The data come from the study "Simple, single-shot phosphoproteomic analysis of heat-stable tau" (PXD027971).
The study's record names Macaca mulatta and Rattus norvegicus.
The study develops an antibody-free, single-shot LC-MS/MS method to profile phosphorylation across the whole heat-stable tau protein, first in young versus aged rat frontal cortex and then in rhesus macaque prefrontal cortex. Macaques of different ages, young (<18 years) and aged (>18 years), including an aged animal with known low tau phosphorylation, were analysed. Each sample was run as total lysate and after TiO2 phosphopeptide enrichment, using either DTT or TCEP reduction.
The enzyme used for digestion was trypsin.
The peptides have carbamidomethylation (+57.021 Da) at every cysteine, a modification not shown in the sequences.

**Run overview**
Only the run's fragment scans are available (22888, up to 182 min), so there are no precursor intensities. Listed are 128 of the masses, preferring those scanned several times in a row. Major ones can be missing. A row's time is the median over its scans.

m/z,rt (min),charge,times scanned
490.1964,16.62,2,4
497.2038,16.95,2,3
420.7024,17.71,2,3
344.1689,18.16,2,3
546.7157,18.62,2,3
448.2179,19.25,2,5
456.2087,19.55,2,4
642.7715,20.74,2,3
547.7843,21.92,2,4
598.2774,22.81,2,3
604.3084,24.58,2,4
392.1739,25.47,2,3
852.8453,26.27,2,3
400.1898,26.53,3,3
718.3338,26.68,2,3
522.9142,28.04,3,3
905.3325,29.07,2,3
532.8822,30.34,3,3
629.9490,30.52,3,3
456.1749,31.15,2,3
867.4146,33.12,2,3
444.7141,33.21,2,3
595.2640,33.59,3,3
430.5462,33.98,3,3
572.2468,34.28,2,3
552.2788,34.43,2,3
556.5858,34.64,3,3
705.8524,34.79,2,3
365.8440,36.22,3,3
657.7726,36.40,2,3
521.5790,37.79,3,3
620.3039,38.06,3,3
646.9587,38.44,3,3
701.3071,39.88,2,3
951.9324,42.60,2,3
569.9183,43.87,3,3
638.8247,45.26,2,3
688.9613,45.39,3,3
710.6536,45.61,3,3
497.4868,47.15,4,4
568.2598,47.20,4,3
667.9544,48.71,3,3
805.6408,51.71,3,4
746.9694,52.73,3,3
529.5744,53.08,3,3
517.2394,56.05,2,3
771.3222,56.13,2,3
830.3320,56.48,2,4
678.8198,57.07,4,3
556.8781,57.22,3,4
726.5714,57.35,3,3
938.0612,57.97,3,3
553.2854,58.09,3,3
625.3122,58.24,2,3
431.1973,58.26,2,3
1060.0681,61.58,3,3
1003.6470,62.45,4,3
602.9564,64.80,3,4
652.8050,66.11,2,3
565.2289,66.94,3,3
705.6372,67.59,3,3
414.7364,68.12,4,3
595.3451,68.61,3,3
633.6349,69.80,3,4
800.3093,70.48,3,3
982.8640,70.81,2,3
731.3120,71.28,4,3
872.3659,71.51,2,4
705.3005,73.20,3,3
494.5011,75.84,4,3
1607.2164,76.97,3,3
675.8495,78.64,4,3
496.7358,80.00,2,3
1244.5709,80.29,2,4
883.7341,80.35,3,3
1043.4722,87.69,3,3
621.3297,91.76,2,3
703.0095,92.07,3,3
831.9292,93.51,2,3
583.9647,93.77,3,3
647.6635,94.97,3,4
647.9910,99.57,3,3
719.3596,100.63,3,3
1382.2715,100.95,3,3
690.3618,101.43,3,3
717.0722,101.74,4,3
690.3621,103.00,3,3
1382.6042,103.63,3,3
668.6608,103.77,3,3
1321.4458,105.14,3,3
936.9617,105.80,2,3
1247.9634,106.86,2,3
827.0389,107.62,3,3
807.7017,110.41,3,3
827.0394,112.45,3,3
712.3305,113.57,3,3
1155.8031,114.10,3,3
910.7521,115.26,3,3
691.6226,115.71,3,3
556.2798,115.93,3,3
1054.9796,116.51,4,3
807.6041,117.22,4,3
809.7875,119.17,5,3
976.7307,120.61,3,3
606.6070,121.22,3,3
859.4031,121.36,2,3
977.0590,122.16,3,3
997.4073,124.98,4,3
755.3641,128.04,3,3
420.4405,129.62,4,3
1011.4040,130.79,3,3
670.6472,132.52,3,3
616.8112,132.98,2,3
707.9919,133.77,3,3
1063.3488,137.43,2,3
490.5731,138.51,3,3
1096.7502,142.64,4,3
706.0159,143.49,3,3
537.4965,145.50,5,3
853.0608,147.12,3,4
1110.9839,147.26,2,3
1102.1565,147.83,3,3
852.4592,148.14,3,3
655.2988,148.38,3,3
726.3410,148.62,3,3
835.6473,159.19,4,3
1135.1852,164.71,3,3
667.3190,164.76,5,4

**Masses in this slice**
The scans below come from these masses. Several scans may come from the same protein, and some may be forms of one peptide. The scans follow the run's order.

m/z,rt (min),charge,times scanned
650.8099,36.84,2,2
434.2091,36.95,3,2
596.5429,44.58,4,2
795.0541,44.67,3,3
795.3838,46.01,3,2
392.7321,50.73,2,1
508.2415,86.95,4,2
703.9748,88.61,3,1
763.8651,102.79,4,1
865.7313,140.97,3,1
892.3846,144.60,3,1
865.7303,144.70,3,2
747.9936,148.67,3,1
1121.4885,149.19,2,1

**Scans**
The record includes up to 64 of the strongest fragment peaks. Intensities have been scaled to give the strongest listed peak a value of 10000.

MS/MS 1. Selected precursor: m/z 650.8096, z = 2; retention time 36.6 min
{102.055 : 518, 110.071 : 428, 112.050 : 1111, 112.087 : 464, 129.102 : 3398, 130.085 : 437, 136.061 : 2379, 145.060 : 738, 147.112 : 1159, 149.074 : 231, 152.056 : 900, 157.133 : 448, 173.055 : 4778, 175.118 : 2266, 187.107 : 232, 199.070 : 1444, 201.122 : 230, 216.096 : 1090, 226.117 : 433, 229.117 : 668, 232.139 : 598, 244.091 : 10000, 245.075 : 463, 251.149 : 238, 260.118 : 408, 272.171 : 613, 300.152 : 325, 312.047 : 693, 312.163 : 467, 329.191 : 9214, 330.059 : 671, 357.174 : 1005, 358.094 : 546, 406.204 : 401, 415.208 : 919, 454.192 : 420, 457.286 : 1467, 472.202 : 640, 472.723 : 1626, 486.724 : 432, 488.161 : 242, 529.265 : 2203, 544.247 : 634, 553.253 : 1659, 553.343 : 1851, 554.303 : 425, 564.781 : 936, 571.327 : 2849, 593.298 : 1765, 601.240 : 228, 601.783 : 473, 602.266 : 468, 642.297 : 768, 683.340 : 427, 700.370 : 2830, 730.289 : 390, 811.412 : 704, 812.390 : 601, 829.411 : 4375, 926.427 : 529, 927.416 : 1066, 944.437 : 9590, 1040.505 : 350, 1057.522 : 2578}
Top hit: DGALDEENKPGR
Reliability: 0.99
Protein: Microtubule-associated protein 1A (Map1a, P34926, Rattus norvegicus)
Fragment ions: 102.06 immonium E | 112.09 immonium R-NH3 | 145.06 a2 | 173.06 b2 | 175.12 y1 | 201.12 int. LD-CO | 216.10 a3 | 229.12 int. LD | 232.14 y2 | 244.09 b3 | 245.08 int. DE | 300.15 int. ALD | 312.16 y3-NH3 | 329.19 y3 | 357.17 b4 | 406.20 y7-H2O++ | 415.21 y7++ | 454.19 b5-H2O | 457.29 y4 | 472.20 b5 | 472.72 y8++ | 488.16 int. DEEN | 529.27 y9++ | 554.30 y5-NH3 | 564.78 y10++ | 571.33 y5 | 593.30 y11++ | 601.24 b6 | 642.30 parent-NH3++ | 683.34 y6-NH3 | 700.37 y6 | 730.29 b7 | 812.39 y7-NH3 | 829.41 y7 | 926.43 y8-H2O | 927.42 y8-NH3 | 944.44 y8 | 1057.52 y9

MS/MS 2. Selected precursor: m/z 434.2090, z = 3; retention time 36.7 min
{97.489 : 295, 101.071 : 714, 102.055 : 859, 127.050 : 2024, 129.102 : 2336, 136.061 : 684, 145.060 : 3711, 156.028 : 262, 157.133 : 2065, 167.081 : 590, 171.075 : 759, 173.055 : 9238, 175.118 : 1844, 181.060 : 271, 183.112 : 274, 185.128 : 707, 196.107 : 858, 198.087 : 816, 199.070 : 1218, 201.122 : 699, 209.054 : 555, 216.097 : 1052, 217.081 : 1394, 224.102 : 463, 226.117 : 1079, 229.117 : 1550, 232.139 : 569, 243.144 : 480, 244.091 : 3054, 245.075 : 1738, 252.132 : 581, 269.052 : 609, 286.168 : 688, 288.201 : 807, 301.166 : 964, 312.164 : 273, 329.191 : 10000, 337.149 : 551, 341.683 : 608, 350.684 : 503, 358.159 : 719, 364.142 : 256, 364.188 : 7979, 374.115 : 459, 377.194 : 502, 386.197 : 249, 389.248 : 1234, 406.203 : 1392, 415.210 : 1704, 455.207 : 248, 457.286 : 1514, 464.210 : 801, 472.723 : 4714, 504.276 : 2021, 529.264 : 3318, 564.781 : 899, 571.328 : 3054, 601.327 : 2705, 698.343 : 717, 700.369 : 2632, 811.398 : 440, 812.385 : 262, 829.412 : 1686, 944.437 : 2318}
The same neutral mass as scan 1, in a different charge state and at about the same time. Shared peaks include scan 1's y5, y6, y7, y7++, y8, y8++, y9++ and y10++.
Top hit: DGALDEENKPGR
Reliability: 0.99
Protein: Microtubule-associated protein 1A (Map1a, P34926, Rattus norvegicus)
Fragment ions: 102.06 immonium E | 145.06 a2 | 157.13 int. AL-CO | 173.06 b2 | 175.12 y1 | 185.13 int. AL | 201.12 int. LD-CO | 216.10 a3 | 217.08 int. DE-CO | 229.12 int. LD | 232.14 y2 | 243.14 int. NK | 244.09 b3 | 245.08 int. DE | 286.17 y5++ | 312.16 y3-NH3 | 329.19 y3 | 341.68 y6-H2O++ | 350.68 y6++ | 358.16 int. LDE | 374.12 int. DEE | 406.20 y7-H2O++ | 415.21 y7++ | 457.29 y4 | 464.21 y8-NH3++ | 472.72 y8++ | 529.26 y9++ | 564.78 y10++ | 571.33 y5 | 700.37 y6 | 811.40 y7-H2O | 812.39 y7-NH3 | 829.41 y7 | 944.44 y8

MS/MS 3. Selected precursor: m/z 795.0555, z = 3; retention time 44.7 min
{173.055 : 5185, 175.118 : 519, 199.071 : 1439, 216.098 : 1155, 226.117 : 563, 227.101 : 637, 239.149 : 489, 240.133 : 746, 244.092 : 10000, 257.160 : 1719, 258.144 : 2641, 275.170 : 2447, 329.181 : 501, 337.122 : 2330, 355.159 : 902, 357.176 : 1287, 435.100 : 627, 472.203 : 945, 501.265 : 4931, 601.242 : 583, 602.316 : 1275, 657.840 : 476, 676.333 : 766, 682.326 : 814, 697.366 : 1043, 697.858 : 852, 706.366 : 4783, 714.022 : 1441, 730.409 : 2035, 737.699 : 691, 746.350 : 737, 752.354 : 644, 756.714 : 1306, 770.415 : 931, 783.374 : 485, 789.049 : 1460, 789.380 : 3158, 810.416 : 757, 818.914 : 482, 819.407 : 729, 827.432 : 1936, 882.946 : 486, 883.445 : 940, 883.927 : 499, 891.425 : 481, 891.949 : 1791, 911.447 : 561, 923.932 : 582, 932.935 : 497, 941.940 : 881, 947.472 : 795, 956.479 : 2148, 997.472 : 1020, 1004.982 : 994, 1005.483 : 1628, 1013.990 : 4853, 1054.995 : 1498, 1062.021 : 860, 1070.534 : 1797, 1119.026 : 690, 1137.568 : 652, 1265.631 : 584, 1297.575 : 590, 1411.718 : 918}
Relative to scan 2, the neutral mass is about 1082.54 Da heavier. The peaks in common include scan 2's b2 and b3. Moved by the same mass, divided by the ion's charge: that scan's y3 to 1411.72 (y12 here), y5++ to 827.43 (y14++ here), y6++ to 891.95 (y15++ here), y7++ to 956.48 (y16++ here), y8++ to 1013.99 (y17++ here).
Top hit: DGALDEENKPGRQQDKTPEQK
Reliability: 0.99
Protein: Microtubule-associated protein 1A (Map1a, P34926, Rattus norvegicus)
Fragment ions: 173.06 b2 | 216.10 a3 | 227.10 int. PE | 244.09 b3 | 257.16 y2-H2O | 258.14 y2-NH3 | 275.17 y2 | 329.18 a4 | 355.16 int. PEQ | 357.18 b4 | 472.20 b5 | 501.27 y4 | 601.24 b6 | 602.32 y5 | 657.84 y11++ | 682.33 int. PGRQQD | 697.37 y12-H2O++ | 697.86 y12-NH3++ | 706.37 y12++ | 714.02 y18+++ | 730.41 y6 | 737.70 y19+++ | 756.71 y20+++ | 770.42 y13++ | 789.05 parent-H2O+++ | 789.38 parent-NH3+++ | 818.91 y14-NH3++ | 827.43 y14++ | 882.95 y15-H2O++ | 883.45 y15-NH3++ | 891.43 b16++ | 891.95 y15++ | 932.94 b17-H2O++ | 941.94 b17++ | 947.47 y16-H2O++ | 956.48 y16++ | 1004.98 y17-H2O++ | 1005.48 y17-NH3++ | 1013.99 y17++ | 1055.00 b19++ | 1062.02 y18-NH3++ | 1070.53 y18++ | 1119.03 b20++ | 1411.72 y12

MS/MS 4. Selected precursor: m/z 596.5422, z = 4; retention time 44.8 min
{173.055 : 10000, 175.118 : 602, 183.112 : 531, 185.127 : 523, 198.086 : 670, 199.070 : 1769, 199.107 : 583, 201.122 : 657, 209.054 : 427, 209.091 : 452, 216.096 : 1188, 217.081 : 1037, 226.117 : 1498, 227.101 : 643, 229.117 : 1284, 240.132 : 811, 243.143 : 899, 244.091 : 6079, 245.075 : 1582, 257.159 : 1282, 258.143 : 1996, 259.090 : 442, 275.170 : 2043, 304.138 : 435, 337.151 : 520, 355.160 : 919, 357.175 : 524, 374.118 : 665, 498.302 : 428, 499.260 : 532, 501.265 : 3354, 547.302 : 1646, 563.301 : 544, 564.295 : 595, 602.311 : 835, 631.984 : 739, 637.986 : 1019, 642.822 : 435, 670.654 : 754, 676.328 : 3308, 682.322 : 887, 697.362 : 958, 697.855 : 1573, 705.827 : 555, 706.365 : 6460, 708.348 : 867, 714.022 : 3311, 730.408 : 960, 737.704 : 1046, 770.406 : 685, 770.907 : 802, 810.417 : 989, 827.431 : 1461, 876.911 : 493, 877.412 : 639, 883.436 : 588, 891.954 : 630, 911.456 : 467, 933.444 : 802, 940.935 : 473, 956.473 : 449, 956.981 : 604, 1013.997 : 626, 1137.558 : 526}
The same neutral mass as scan 3, at another charge and at about the same time. Recurring here: scan 3's y12++, y13++, y14++, y15++, y16++, y17++, y18+++ and y19+++.
Top hit: DGALDEENKPGRQQDKTPEQK
Reliability: 0.99
Protein: Microtubule-associated protein 1A (Map1a, P34926, Rattus norvegicus)
Fragment ions: 173.06 b2 | 185.13 int. AL | 199.11 int. TP | 201.12 int. LD-CO | 209.09 int. PE-H2O | 216.10 a3 | 217.08 int. DE-CO | 227.10 int. PE | 229.12 int. LD | 243.14 int. NK | 244.09 b3 | 245.08 int. DE | 257.16 y2-H2O | 258.14 y2-NH3 | 259.09 int. EE | 275.17 y2 | 337.15 int. PEQ-H2O | 355.16 int. PEQ | 357.18 b4 | 374.12 int. DEE | 501.27 y4 | 602.31 y5 | 637.99 y16+++ | 676.33 y17+++ | 682.32 int. PGRQQD | 697.36 y12-H2O++ | 697.86 y12-NH3++ | 705.83 b13++ | 706.37 y12++ | 714.02 y18+++ | 730.41 y6 | 737.70 y19+++ | 770.41 y13++ | 770.91 y13++ M+1 | 827.43 y14++ | 883.44 y15-NH3++ | 891.95 y15++ | 956.47 y16++ | 956.98 y16++ M+1 | 1014.00 y17++

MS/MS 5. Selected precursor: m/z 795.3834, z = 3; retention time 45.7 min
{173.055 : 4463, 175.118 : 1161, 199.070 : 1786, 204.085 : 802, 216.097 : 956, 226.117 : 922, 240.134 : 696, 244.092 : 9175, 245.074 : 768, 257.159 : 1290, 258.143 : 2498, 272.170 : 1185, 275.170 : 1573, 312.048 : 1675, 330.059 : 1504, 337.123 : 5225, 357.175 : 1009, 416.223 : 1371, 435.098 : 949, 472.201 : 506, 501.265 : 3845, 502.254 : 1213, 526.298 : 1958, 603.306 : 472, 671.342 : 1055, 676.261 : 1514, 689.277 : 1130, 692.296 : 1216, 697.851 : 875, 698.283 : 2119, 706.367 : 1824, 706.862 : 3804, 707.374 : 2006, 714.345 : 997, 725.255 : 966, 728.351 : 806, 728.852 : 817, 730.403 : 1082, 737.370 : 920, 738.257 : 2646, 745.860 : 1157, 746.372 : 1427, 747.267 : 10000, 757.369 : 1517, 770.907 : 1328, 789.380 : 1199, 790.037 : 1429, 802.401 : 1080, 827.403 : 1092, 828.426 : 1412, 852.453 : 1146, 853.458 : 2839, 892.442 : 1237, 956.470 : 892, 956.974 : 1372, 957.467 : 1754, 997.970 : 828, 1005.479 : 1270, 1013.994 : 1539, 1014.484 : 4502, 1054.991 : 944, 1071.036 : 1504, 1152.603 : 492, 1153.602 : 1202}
Compared with scan 3, this peptide measures about 0.98 Da heavier. Recurring here: that scan's b2, b3, b4, b5, y2, y4 and y6. Moved by the same mass, divided by the ion's charge: that scan's y12++ to 706.86, y13++ to 770.91, y15++ to 892.44, y16++ to 956.97, y17++ to 1014.48.
Top hit: DGALDEENKPGRQ(deam)QDKTPEQK
Reliability: 0.55
Competing matches: DGALDEENKPGRQQ(deam)DKTPEQK (0.35)
Protein: Microtubule-associated protein 1A (Map1a, P34926, Rattus norvegicus)
Fragment ions for the first candidate: 173.06 b2 | 216.10 a3 | 244.09 b3 | 257.16 y2-H2O | 258.14 y2-NH3 | 275.17 y2 | 357.18 b4 | 472.20 b5 | 501.27 y4 | 697.85 y12-H2O++ | 706.86 y12++ | 730.40 y6 | 770.91 y13++ | 789.38 parent-H2O+++ | 892.44 y15++ | 956.47 y8-NH3 | 956.97 y16++ | 957.47 y16++ M+1 | 1005.48 y17-H2O++ | 1014.48 y17++ | 1071.04 y18++

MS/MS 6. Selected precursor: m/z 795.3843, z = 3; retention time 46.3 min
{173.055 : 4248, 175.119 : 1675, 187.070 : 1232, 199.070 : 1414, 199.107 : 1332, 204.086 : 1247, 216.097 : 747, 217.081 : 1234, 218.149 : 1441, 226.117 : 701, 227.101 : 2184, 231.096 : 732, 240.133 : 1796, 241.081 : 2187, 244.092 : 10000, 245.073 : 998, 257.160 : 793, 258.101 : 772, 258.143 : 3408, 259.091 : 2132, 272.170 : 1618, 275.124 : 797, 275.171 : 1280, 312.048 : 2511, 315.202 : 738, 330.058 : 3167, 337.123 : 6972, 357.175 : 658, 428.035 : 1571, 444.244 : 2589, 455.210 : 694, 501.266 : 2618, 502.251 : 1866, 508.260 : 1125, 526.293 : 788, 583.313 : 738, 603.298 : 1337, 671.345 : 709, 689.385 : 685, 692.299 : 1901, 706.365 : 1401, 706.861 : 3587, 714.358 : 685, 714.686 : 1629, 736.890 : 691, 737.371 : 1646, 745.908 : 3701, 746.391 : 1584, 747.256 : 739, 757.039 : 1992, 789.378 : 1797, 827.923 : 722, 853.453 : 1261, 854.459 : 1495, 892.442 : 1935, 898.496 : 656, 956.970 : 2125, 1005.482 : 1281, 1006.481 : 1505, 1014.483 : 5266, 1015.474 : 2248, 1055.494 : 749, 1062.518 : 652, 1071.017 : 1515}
Top hit: DGALDEENKPGRQ(deam)QDKTPEQK
Reliability: 0.25
Competing matches: DGALDEENKPGRQQ(deam)DKTPEQK (0.20); DGALDEEN(deam)KPGRQQDKTPEQK (0.15)
Protein: Microtubule-associated protein 1A (Map1a, P34926, Rattus norvegicus), if the peptide is right
Fragment ions for the first candidate: 173.06 b2 | 216.10 a3 | 244.09 b3 | 257.16 y2-H2O | 258.14 y2-NH3 | 275.17 y2 | 357.18 b4 | 501.27 y4 | 706.86 y12++ | 757.04 y20+++ | 789.38 parent-H2O+++ | 827.92 y14++ | 892.44 y15++ | 956.97 y16++ | 1005.48 y17-H2O++ | 1014.48 y17++ | 1055.49 b19++ | 1062.52 y18-NH3++ | 1071.02 y18++

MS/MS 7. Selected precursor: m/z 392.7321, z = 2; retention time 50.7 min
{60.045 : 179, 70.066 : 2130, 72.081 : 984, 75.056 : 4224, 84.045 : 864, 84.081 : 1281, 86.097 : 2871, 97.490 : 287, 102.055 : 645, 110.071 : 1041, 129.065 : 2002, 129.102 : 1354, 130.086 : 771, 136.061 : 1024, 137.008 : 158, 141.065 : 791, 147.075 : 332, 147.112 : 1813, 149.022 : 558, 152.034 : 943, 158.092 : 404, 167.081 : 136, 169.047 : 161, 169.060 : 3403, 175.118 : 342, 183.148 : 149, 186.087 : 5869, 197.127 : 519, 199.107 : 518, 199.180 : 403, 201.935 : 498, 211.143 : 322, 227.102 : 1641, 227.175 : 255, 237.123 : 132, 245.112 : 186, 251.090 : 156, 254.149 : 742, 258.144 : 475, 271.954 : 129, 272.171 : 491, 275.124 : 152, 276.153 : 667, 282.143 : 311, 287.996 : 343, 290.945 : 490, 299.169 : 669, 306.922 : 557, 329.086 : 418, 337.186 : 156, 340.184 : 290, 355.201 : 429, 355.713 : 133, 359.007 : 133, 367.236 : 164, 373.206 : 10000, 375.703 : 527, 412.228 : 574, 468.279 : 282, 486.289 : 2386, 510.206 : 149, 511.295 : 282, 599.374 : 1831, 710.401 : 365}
Top hit: GQILPEK
Reliability: 0.99
Protein: Microtubule-associated protein 1A (Map1a, P34926, Rattus norvegicus)
Fragment ions: 70.07 immonium P | 84.05 immonium E-H2O | 84.08 immonium K-NH3 | 86.10 immonium L/I | 102.06 immonium E | 129.10 y1-H2O | 130.09 y1-NH3 | 147.11 y1 | 158.09 a2 | 169.06 b2-NH3 | 183.15 int. LP-CO | 186.09 b2 | 199.11 int. PE-CO | 199.18 int. IL-CO | 211.14 int. LP | 227.10 int. PE | 227.18 int. IL | 258.14 y2-H2O | 276.15 y2 | 282.14 b3-NH3 | 299.17 b3 | 340.18 int. LPE | 355.20 y3-H2O | 373.21 y3 | 468.28 y4-H2O | 486.29 y4 | 599.37 y5 | 710.40 y6-NH3

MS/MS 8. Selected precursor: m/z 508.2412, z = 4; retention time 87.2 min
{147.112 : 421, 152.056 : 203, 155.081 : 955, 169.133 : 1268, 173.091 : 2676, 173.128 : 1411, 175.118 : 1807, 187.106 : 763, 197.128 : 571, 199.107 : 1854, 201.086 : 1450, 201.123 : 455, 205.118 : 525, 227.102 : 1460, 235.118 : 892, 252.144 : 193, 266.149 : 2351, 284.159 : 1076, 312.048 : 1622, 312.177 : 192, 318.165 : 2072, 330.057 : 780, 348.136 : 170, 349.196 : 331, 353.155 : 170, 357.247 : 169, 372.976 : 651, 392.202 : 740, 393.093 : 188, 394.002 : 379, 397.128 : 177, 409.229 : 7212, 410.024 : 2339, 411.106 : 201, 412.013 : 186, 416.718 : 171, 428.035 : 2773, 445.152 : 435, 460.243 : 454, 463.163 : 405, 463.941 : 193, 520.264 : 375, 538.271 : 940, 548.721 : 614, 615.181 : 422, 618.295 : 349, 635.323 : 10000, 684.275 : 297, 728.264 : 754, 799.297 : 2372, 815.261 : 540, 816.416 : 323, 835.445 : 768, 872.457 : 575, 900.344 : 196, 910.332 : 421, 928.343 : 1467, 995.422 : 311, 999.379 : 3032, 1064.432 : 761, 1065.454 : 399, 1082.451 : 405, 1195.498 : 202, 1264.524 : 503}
Top hit: AEDDSCHLAPVSIPEPHR
Reliability: 0.99
Protein: Microtubule-associated protein 1A (Map1a, P34926, Rattus norvegicus)
Fragment ions: 169.13 int. PV-CO | 173.09 a2 | 173.13 int. SI-CO | 175.12 y1 | 187.11 int. VS | 197.13 int. PV | 199.11 int. PE-CO | 201.09 b2 | 201.12 int. SI | 205.12 y3++ | 227.10 int. PE | 235.12 int. PH | 266.15 int. PVS-H2O | 284.16 int. PVS | 312.18 y2 | 318.17 y5++ | 392.20 y3-NH3 | 409.23 y3 | 520.26 y4-H2O | 538.27 y4 | 548.72 b10++ | 618.30 y5-NH3 | 635.32 y5 | 815.26 b7 | 835.45 y7 | 900.34 a8 | 910.33 b8-H2O | 928.34 b8 | 999.38 b9 | 1195.50 b11 | 1264.52 b12-H2O

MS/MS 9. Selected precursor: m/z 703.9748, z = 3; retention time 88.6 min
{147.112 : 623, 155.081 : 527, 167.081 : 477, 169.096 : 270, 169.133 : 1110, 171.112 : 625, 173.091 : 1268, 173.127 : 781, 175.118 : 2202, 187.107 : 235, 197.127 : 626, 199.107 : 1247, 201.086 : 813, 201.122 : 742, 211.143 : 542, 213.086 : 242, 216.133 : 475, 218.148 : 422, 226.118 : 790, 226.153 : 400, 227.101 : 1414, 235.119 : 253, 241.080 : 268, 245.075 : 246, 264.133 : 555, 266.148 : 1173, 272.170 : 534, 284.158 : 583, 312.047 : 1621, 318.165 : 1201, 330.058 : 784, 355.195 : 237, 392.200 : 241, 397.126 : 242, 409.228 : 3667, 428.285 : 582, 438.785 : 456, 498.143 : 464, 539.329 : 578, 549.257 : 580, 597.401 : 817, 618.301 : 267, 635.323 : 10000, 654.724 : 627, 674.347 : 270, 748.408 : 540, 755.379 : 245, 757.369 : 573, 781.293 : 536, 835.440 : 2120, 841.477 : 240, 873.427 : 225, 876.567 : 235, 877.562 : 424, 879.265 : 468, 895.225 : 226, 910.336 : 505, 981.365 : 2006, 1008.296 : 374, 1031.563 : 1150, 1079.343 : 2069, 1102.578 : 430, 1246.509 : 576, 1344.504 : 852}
Compared with scan 8, this peptide measures about 79.97 Da heavier. Recurring here: scan 8's b2, y1, y3, y5, y5++ and y7. Shifted by that mass: scan 8's b7 to 895.23, b9 to 1079.34.
Top hit: AEDDS(ph)CHLAPVSIPEPHR
Reliability: 0.99
Protein: Microtubule-associated protein 1A (Map1a, P34926, Rattus norvegicus)
Fragment ions: 169.10 int. AP | 169.13 int. PV-CO | 173.09 a2 | 173.13 int. SI-CO | 175.12 y1 | 187.11 int. VS | 197.13 int. PV | 199.11 int. PE-CO | 201.09 b2 | 201.12 int. SI | 211.14 int. IP | 227.10 int. PE | 235.12 int. PH | 245.08 int. ED | 266.15 int. PVS-H2O | 284.16 int. PVS | 318.17 y5++ | 355.20 int. APVS | 392.20 y3-NH3 | 409.23 y3 | 618.30 y5-NH3 | 635.32 y5 | 748.41 y6 | 835.44 y7 | 895.23 b7 | 910.34 b8-H3PO4 | 981.37 b9-H3PO4 | 1031.56 y9 | 1079.34 b9

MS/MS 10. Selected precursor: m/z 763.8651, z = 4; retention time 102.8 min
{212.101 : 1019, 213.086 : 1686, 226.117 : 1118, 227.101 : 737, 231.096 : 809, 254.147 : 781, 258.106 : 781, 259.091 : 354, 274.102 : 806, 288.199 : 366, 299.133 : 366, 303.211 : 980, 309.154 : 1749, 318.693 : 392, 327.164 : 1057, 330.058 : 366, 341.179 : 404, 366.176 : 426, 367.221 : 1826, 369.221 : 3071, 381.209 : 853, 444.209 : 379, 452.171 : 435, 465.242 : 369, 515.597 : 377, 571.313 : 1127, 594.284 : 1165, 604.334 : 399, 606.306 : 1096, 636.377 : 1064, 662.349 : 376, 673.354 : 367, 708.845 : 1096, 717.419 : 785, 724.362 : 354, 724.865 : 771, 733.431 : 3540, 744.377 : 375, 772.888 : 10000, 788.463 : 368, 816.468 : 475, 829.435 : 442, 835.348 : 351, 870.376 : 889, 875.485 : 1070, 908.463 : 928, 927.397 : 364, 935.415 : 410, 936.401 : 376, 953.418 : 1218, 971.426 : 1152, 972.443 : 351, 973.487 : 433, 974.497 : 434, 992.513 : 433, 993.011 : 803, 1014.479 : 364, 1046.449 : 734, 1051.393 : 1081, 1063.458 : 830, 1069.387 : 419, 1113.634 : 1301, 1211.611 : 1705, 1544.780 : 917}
Top hit: ATVS(ph)PSTDETPAGTLPGGSFSHSALSVDRK
Reliability: 0.60
Competing matches: ATVSPS(ph)TDETPAGTLPGGSFSHSALSVDRK (0.10); AT(ph)VSPSTDETPAGTLPGGSFSHSALSVDRK (0.10); ATVSPST(ph)DETPAGTLPGGSFSHSALSVDRK (0.05)
Protein: Microtubule-associated protein 1A (Map1a, P34926, Rattus norvegicus)
Fragment ions for the first candidate: 212.10 int. PGG | 226.12 int. PAG | 254.15 b3-H2O | 299.13 int. PGGS | 303.21 y2 | 327.16 int. TPAG | 341.18 b4-H3PO4 | 515.60 y15+++ | 604.33 y5 | 717.42 y6 | 724.36 y14++ | 772.89 y15++ | 788.46 y7 | 829.44 y16++ | 870.38 b9-H3PO4 | 875.49 y8 | 908.46 y18++ | 971.43 b10-H3PO4 | 992.51 y20++ | 993.01 y20++ M+1 | 1051.39 b10-H2O | 1069.39 b10 | 1544.78 y15

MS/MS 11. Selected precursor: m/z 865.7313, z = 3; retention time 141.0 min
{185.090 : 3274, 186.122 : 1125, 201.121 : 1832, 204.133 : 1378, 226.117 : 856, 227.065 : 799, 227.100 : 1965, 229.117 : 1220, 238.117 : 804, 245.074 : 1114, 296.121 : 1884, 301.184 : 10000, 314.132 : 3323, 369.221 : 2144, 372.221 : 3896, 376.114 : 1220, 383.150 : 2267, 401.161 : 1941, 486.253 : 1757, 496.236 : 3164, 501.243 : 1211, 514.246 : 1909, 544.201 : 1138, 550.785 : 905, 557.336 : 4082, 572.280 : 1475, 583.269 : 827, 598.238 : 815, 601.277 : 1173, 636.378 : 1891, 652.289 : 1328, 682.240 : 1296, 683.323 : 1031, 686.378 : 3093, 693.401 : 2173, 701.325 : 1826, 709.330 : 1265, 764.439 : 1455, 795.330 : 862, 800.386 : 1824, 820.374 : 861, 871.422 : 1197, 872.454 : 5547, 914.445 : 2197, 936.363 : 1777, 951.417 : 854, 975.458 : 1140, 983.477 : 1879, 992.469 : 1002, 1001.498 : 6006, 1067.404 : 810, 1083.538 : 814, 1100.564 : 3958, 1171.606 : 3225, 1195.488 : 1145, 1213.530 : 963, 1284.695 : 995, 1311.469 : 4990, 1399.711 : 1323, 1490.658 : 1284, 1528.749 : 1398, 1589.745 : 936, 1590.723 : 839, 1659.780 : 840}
Top hit: SPESLSS(ph)PAMEDLAVEWEGKAPGK
Reliability: 0.98
Protein: Microtubule-associated protein 1A (Map1a, P34926, Rattus norvegicus)
Fragment ions: 185.09 b2 | 186.12 y2-H2O | 201.12 int. SL | 204.13 y2 | 226.12 int. APG | 227.07 int. ED-H2O | 227.10 int. PE | 229.12 int. DL | 245.07 int. ED | 296.12 b3-H2O | 301.18 y3 | 314.13 b3 | 372.22 y4 | 376.11 int. MED | 383.15 b4-H2O | 401.16 b4 | 486.25 a5 | 496.24 b5-H2O | 501.24 int. WEGK | 514.25 b5 | 544.20 int. PAMED | 550.79 y10++ | 557.34 y6 | 583.27 b6-H2O | 601.28 b6 | 686.38 y7 | 872.45 y8 | 914.45 y17++ | 936.36 b9 | 983.48 y9-H2O | 992.47 y19-H3PO4++ | 1001.50 y9 | 1067.40 b10 | 1083.54 y10-NH3 | 1100.56 y10 | 1171.61 y11 | 1284.70 y12 | 1311.47 b12 | 1399.71 y13 | 1528.75 y14 | 1659.78 y15

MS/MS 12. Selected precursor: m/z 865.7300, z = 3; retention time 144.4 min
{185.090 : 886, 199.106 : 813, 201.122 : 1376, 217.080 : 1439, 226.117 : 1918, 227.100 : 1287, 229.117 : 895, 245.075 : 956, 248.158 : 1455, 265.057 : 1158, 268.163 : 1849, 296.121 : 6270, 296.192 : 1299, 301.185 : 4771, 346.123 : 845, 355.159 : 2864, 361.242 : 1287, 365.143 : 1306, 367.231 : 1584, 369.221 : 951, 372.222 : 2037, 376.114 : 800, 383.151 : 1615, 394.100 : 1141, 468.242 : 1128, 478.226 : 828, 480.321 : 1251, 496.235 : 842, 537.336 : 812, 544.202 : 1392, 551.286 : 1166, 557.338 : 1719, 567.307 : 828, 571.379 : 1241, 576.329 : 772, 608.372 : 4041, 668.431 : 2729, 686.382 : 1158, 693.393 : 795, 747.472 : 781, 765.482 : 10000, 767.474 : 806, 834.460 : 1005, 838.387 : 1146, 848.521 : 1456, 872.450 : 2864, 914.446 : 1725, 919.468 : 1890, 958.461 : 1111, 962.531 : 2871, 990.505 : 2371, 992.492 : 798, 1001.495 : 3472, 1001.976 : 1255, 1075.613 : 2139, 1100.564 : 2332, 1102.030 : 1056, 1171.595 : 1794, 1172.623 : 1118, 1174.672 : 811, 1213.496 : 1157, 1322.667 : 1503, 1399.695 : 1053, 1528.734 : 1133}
The same precursor as scan 11, but 3 min later. A modification may sit on another residue here, which would move the fragments between the two sites. The peaks in common include that scan's y7, y8, y9, y10, y11, y13, y14 and y17++.
Top hit: S(ph)PESLSSPAMEDLAVEWEGKAPGK
Reliability: 0.85
Competing matches: SPESLSS(ph)PAMEDLAVEWEGKAPGK (0.05)
Protein: Microtubule-associated protein 1A (Map1a, P34926, Rattus norvegicus)
Fragment ions for the first candidate: 226.12 int. APG | 265.06 b2 | 296.12 b3-H3PO4 | 301.19 y3 | 372.22 y4 | 376.11 int. MED | 383.15 b4-H3PO4 | 394.10 b3 | 496.24 b5-H3PO4 | 544.20 int. PAMED | 557.34 y6 | 686.38 y7 | 838.39 b9-H3PO4 | 872.45 y8 | 914.45 y17++ | 1001.50 y9 | 1100.56 y10 | 1171.60 y11 | 1213.50 b12-H3PO4 | 1399.70 y13 | 1528.73 y14

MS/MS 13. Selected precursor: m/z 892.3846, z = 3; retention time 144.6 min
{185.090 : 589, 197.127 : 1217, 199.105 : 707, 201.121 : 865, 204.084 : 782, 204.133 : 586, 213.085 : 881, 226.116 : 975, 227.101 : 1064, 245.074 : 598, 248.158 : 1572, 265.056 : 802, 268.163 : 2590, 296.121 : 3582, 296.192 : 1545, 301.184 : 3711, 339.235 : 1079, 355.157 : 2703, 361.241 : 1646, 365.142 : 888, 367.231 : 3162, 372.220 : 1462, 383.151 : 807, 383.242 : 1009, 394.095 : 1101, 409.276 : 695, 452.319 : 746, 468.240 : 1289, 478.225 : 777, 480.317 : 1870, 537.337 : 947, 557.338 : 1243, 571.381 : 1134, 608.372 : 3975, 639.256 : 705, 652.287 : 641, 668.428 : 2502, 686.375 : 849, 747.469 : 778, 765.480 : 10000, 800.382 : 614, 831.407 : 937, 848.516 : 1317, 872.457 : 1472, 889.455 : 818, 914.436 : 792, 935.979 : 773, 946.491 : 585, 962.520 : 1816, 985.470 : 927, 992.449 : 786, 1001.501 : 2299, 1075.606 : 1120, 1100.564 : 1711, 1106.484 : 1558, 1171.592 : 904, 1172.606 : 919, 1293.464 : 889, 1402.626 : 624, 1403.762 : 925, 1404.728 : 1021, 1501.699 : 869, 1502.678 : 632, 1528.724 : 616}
Against scan 11, this peptide measures about 79.96 Da heavier. The peaks in common include scan 11's y6, y7, y8, y9, y10, y11, y14 and y17++. Shifted by that mass: scan 11's b2 to 265.06, b3 to 394.10.
Top hit: S(ph)PESLSS(ph)PAMEDLAVEWEGKAPGK
Reliability: 0.65
Competing matches: S(ph)PESLS(ph)SPAMEDLAVEWEGKAPGK (0.25)
Protein: Microtubule-associated protein 1A (Map1a, P34926, Rattus norvegicus)
Fragment ions for the first candidate: 204.13 y2 | 226.12 int. APG | 265.06 b2 | 296.12 b3-H3PO4 | 301.18 y3 | 372.22 y4 | 383.15 b4-H3PO4 | 394.10 b3 | 557.34 y6 | 686.38 y7 | 872.46 y8 | 914.44 y17++ | 992.45 y19-H3PO4++ | 1001.50 y9 | 1100.56 y10 | 1171.59 y11 | 1172.61 y11 M+1 | 1293.46 b12-H3PO4 | 1528.72 y14

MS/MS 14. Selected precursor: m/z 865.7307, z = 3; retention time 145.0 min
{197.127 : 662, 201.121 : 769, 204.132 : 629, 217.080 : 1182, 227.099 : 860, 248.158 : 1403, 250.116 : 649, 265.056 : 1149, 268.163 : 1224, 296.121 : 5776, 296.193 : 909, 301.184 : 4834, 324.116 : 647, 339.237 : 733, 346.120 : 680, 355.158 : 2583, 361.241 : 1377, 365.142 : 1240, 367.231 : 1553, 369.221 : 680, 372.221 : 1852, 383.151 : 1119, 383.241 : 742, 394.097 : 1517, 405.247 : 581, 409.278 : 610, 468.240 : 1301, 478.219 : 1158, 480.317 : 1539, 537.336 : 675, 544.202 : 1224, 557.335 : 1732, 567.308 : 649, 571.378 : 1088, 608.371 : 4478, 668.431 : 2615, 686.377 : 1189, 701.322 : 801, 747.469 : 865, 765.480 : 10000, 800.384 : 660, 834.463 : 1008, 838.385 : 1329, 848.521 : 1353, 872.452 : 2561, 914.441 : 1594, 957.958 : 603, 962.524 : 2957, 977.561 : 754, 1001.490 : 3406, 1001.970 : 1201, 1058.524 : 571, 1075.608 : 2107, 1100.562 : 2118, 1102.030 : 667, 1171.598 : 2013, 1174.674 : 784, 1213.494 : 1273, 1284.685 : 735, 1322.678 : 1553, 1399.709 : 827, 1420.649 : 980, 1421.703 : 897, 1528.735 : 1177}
The same precursor as scan 11, but 4 min later. A modification may sit on another residue here, which would move the fragments between the two sites. Shared peaks include that scan's y8, y9, y10, y11, y12, y13, y14 and y17++.
Top hit: S(ph)PESLSSPAMEDLAVEWEGKAPGK
Reliability: 0.98
Protein: Microtubule-associated protein 1A (Map1a, P34926, Rattus norvegicus)
Fragment ions: 204.13 y2 | 265.06 b2 | 296.12 b3-H3PO4 | 301.18 y3 | 372.22 y4 | 383.15 b4-H3PO4 | 394.10 b3 | 544.20 int. PAMED | 557.34 y6 | 686.38 y7 | 838.39 b9-H3PO4 | 872.45 y8 | 914.44 y17++ | 957.96 y18++ | 1001.49 y9 | 1100.56 y10 | 1171.60 y11 | 1213.49 b12-H3PO4 | 1284.69 y12 | 1399.71 y13 | 1528.74 y14

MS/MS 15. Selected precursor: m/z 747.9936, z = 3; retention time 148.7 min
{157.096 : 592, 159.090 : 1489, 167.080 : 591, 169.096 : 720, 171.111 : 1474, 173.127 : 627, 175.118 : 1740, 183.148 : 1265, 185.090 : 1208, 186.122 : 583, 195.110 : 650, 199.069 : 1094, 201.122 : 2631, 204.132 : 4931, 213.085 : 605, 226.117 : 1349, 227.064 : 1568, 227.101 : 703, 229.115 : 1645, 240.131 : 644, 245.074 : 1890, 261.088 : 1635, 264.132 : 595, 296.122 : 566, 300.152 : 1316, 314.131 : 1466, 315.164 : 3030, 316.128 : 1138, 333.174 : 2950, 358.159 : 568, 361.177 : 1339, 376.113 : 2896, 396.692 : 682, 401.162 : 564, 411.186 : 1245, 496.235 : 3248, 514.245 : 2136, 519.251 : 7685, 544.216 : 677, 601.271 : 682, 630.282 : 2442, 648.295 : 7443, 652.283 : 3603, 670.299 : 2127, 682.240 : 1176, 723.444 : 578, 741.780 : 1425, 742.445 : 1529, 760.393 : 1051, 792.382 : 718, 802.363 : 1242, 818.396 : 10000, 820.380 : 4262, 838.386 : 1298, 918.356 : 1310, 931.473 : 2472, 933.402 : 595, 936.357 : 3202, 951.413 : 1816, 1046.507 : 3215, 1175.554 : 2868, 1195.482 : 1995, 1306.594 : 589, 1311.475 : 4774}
Relative to scan 12, the neutral mass is about 353.21 Da lighter. Moved by the same mass: that scan's y6 to 204.13 (y2 here), y7 to 333.17 (y3 here), y8 to 519.25 (y4 here), y9 to 648.30 (y5 here), y11 to 818.40 (y7 here).
Top hit: SPESLSS(ph)PAMEDLAVEWEGK
Reliability: 0.95
Protein: Microtubule-associated protein 1A (Map1a, P34926, Rattus norvegicus)
Fragment ions: 157.10 a2 | 159.09 immonium W | 167.08 b2-H2O | 169.10 int. PA | 171.11 int. AV | 173.13 int. SL-CO | 185.09 b2 | 186.12 y2-H2O | 201.12 int. SL | 204.13 y2 | 227.06 int. ED-H2O | 227.10 int. PE | 229.12 int. DL | 245.07 int. ED | 261.09 int. ME | 296.12 b3-H2O | 300.15 int. DLA | 314.13 b3 | 315.16 y3-H2O | 316.13 int. EW | 333.17 y3 | 358.16 int. EDL | 376.11 int. MED | 401.16 b4 | 496.24 b5-H2O | 514.25 b5 | 519.25 y4 | 601.27 b6 | 630.28 y5-H2O | 648.30 y5 | 670.30 b7-H3PO4 | 818.40 y7 | 838.39 b9-H3PO4 | 918.36 b9-H2O | 931.47 y8 | 936.36 b9 | 1046.51 y9 | 1175.55 y10 | 1306.59 y11 | 1311.48 b12

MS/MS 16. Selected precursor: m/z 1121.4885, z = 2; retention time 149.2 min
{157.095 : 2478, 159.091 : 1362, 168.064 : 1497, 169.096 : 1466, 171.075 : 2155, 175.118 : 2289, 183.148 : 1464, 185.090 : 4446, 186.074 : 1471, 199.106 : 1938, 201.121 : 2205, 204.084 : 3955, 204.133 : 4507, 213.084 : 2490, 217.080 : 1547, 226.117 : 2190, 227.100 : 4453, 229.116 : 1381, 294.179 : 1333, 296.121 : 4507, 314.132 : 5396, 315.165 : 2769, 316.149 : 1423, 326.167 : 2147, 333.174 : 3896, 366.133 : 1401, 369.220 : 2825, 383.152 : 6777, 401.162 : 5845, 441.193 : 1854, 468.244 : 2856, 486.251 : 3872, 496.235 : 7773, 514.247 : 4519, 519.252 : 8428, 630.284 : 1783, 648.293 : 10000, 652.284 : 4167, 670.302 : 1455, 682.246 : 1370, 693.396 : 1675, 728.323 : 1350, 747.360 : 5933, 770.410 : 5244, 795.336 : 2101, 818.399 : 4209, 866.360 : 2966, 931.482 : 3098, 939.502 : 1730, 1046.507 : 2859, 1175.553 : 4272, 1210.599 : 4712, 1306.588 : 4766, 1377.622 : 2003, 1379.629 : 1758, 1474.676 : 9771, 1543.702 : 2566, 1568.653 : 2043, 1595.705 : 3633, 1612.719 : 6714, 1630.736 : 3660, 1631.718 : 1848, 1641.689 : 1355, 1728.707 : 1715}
The same neutral mass as scan 15, at another charge. The peaks in common include scan 15's y3, y4, y5, y7, y8, y9, y10 and y11.
Top hit: SPESLSS(ph)PAMEDLAVEWEGK
Reliability: 0.98
Protein: Microtubule-associated protein 1A (Map1a, P34926, Rattus norvegicus)
Fragment ions: 157.10 a2 | 159.09 immonium W | 169.10 int. PA | 185.09 b2 | 199.11 int. PE-CO | 201.12 int. SL | 204.13 y2 | 217.08 int. ES | 227.10 int. PE | 229.12 int. DL | 296.12 b3-H2O | 314.13 b3 | 315.17 y3-H2O | 316.15 y3-NH3 | 333.17 y3 | 383.15 b4-H2O | 401.16 b4 | 486.25 a5 | 496.24 b5-H2O | 514.25 b5 | 519.25 y4 | 630.28 y5-H2O | 648.29 y5 | 670.30 b7-H3PO4 | 747.36 y6 | 818.40 y7 | 931.48 y8 | 1046.51 y9 | 1175.55 y10 | 1306.59 y11 | 1377.62 y12 | 1474.68 y13 | 1543.70 y14-H3PO4 | 1630.74 y15-H3PO4 | 1728.71 y15

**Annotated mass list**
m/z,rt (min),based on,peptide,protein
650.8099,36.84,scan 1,DGALDEENKPGR,Map1a
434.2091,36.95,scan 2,DGALDEENKPGR,Map1a
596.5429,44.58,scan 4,DGALDEENKPGRQQDKTPEQK,Map1a
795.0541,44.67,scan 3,DGALDEENKPGRQQDKTPEQK,Map1a
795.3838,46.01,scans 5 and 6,DGALDEENKPGRQ(deam)QDKTPEQK (site uncertain),Map1a
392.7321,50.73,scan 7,GQILPEK,Map1a
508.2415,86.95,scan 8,AEDDSCHLAPVSIPEPHR,Map1a
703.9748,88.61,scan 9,AEDDS(ph)CHLAPVSIPEPHR,Map1a
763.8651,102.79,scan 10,ATVS(ph)PSTDETPAGTLPGGSFSHSALSVDRK (site uncertain),Map1a
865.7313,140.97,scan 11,SPESLSS(ph)PAMEDLAVEWEGKAPGK,Map1a
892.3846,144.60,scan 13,S(ph)PESLSS(ph)PAMEDLAVEWEGKAPGK (site uncertain),Map1a
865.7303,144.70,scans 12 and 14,S(ph)PESLSSPAMEDLAVEWEGKAPGK,Map1a
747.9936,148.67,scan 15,SPESLSS(ph)PAMEDLAVEWEGK,Map1a
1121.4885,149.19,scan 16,SPESLSS(ph)PAMEDLAVEWEGK,Map1a

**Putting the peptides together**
- Scans 1, 2, 3, 4, 5, 7, 8, 9, 10, 11, 12, 13, 14, 15 and 16: 7 peptides of Microtubule-associated protein 1A (Map1a, P34926, Rattus norvegicus). These scans cover residues 1231-1278, 1301-1324, 1339-1345 and 1359-1379 of its 2774 residues. Scan 6 may belong here too.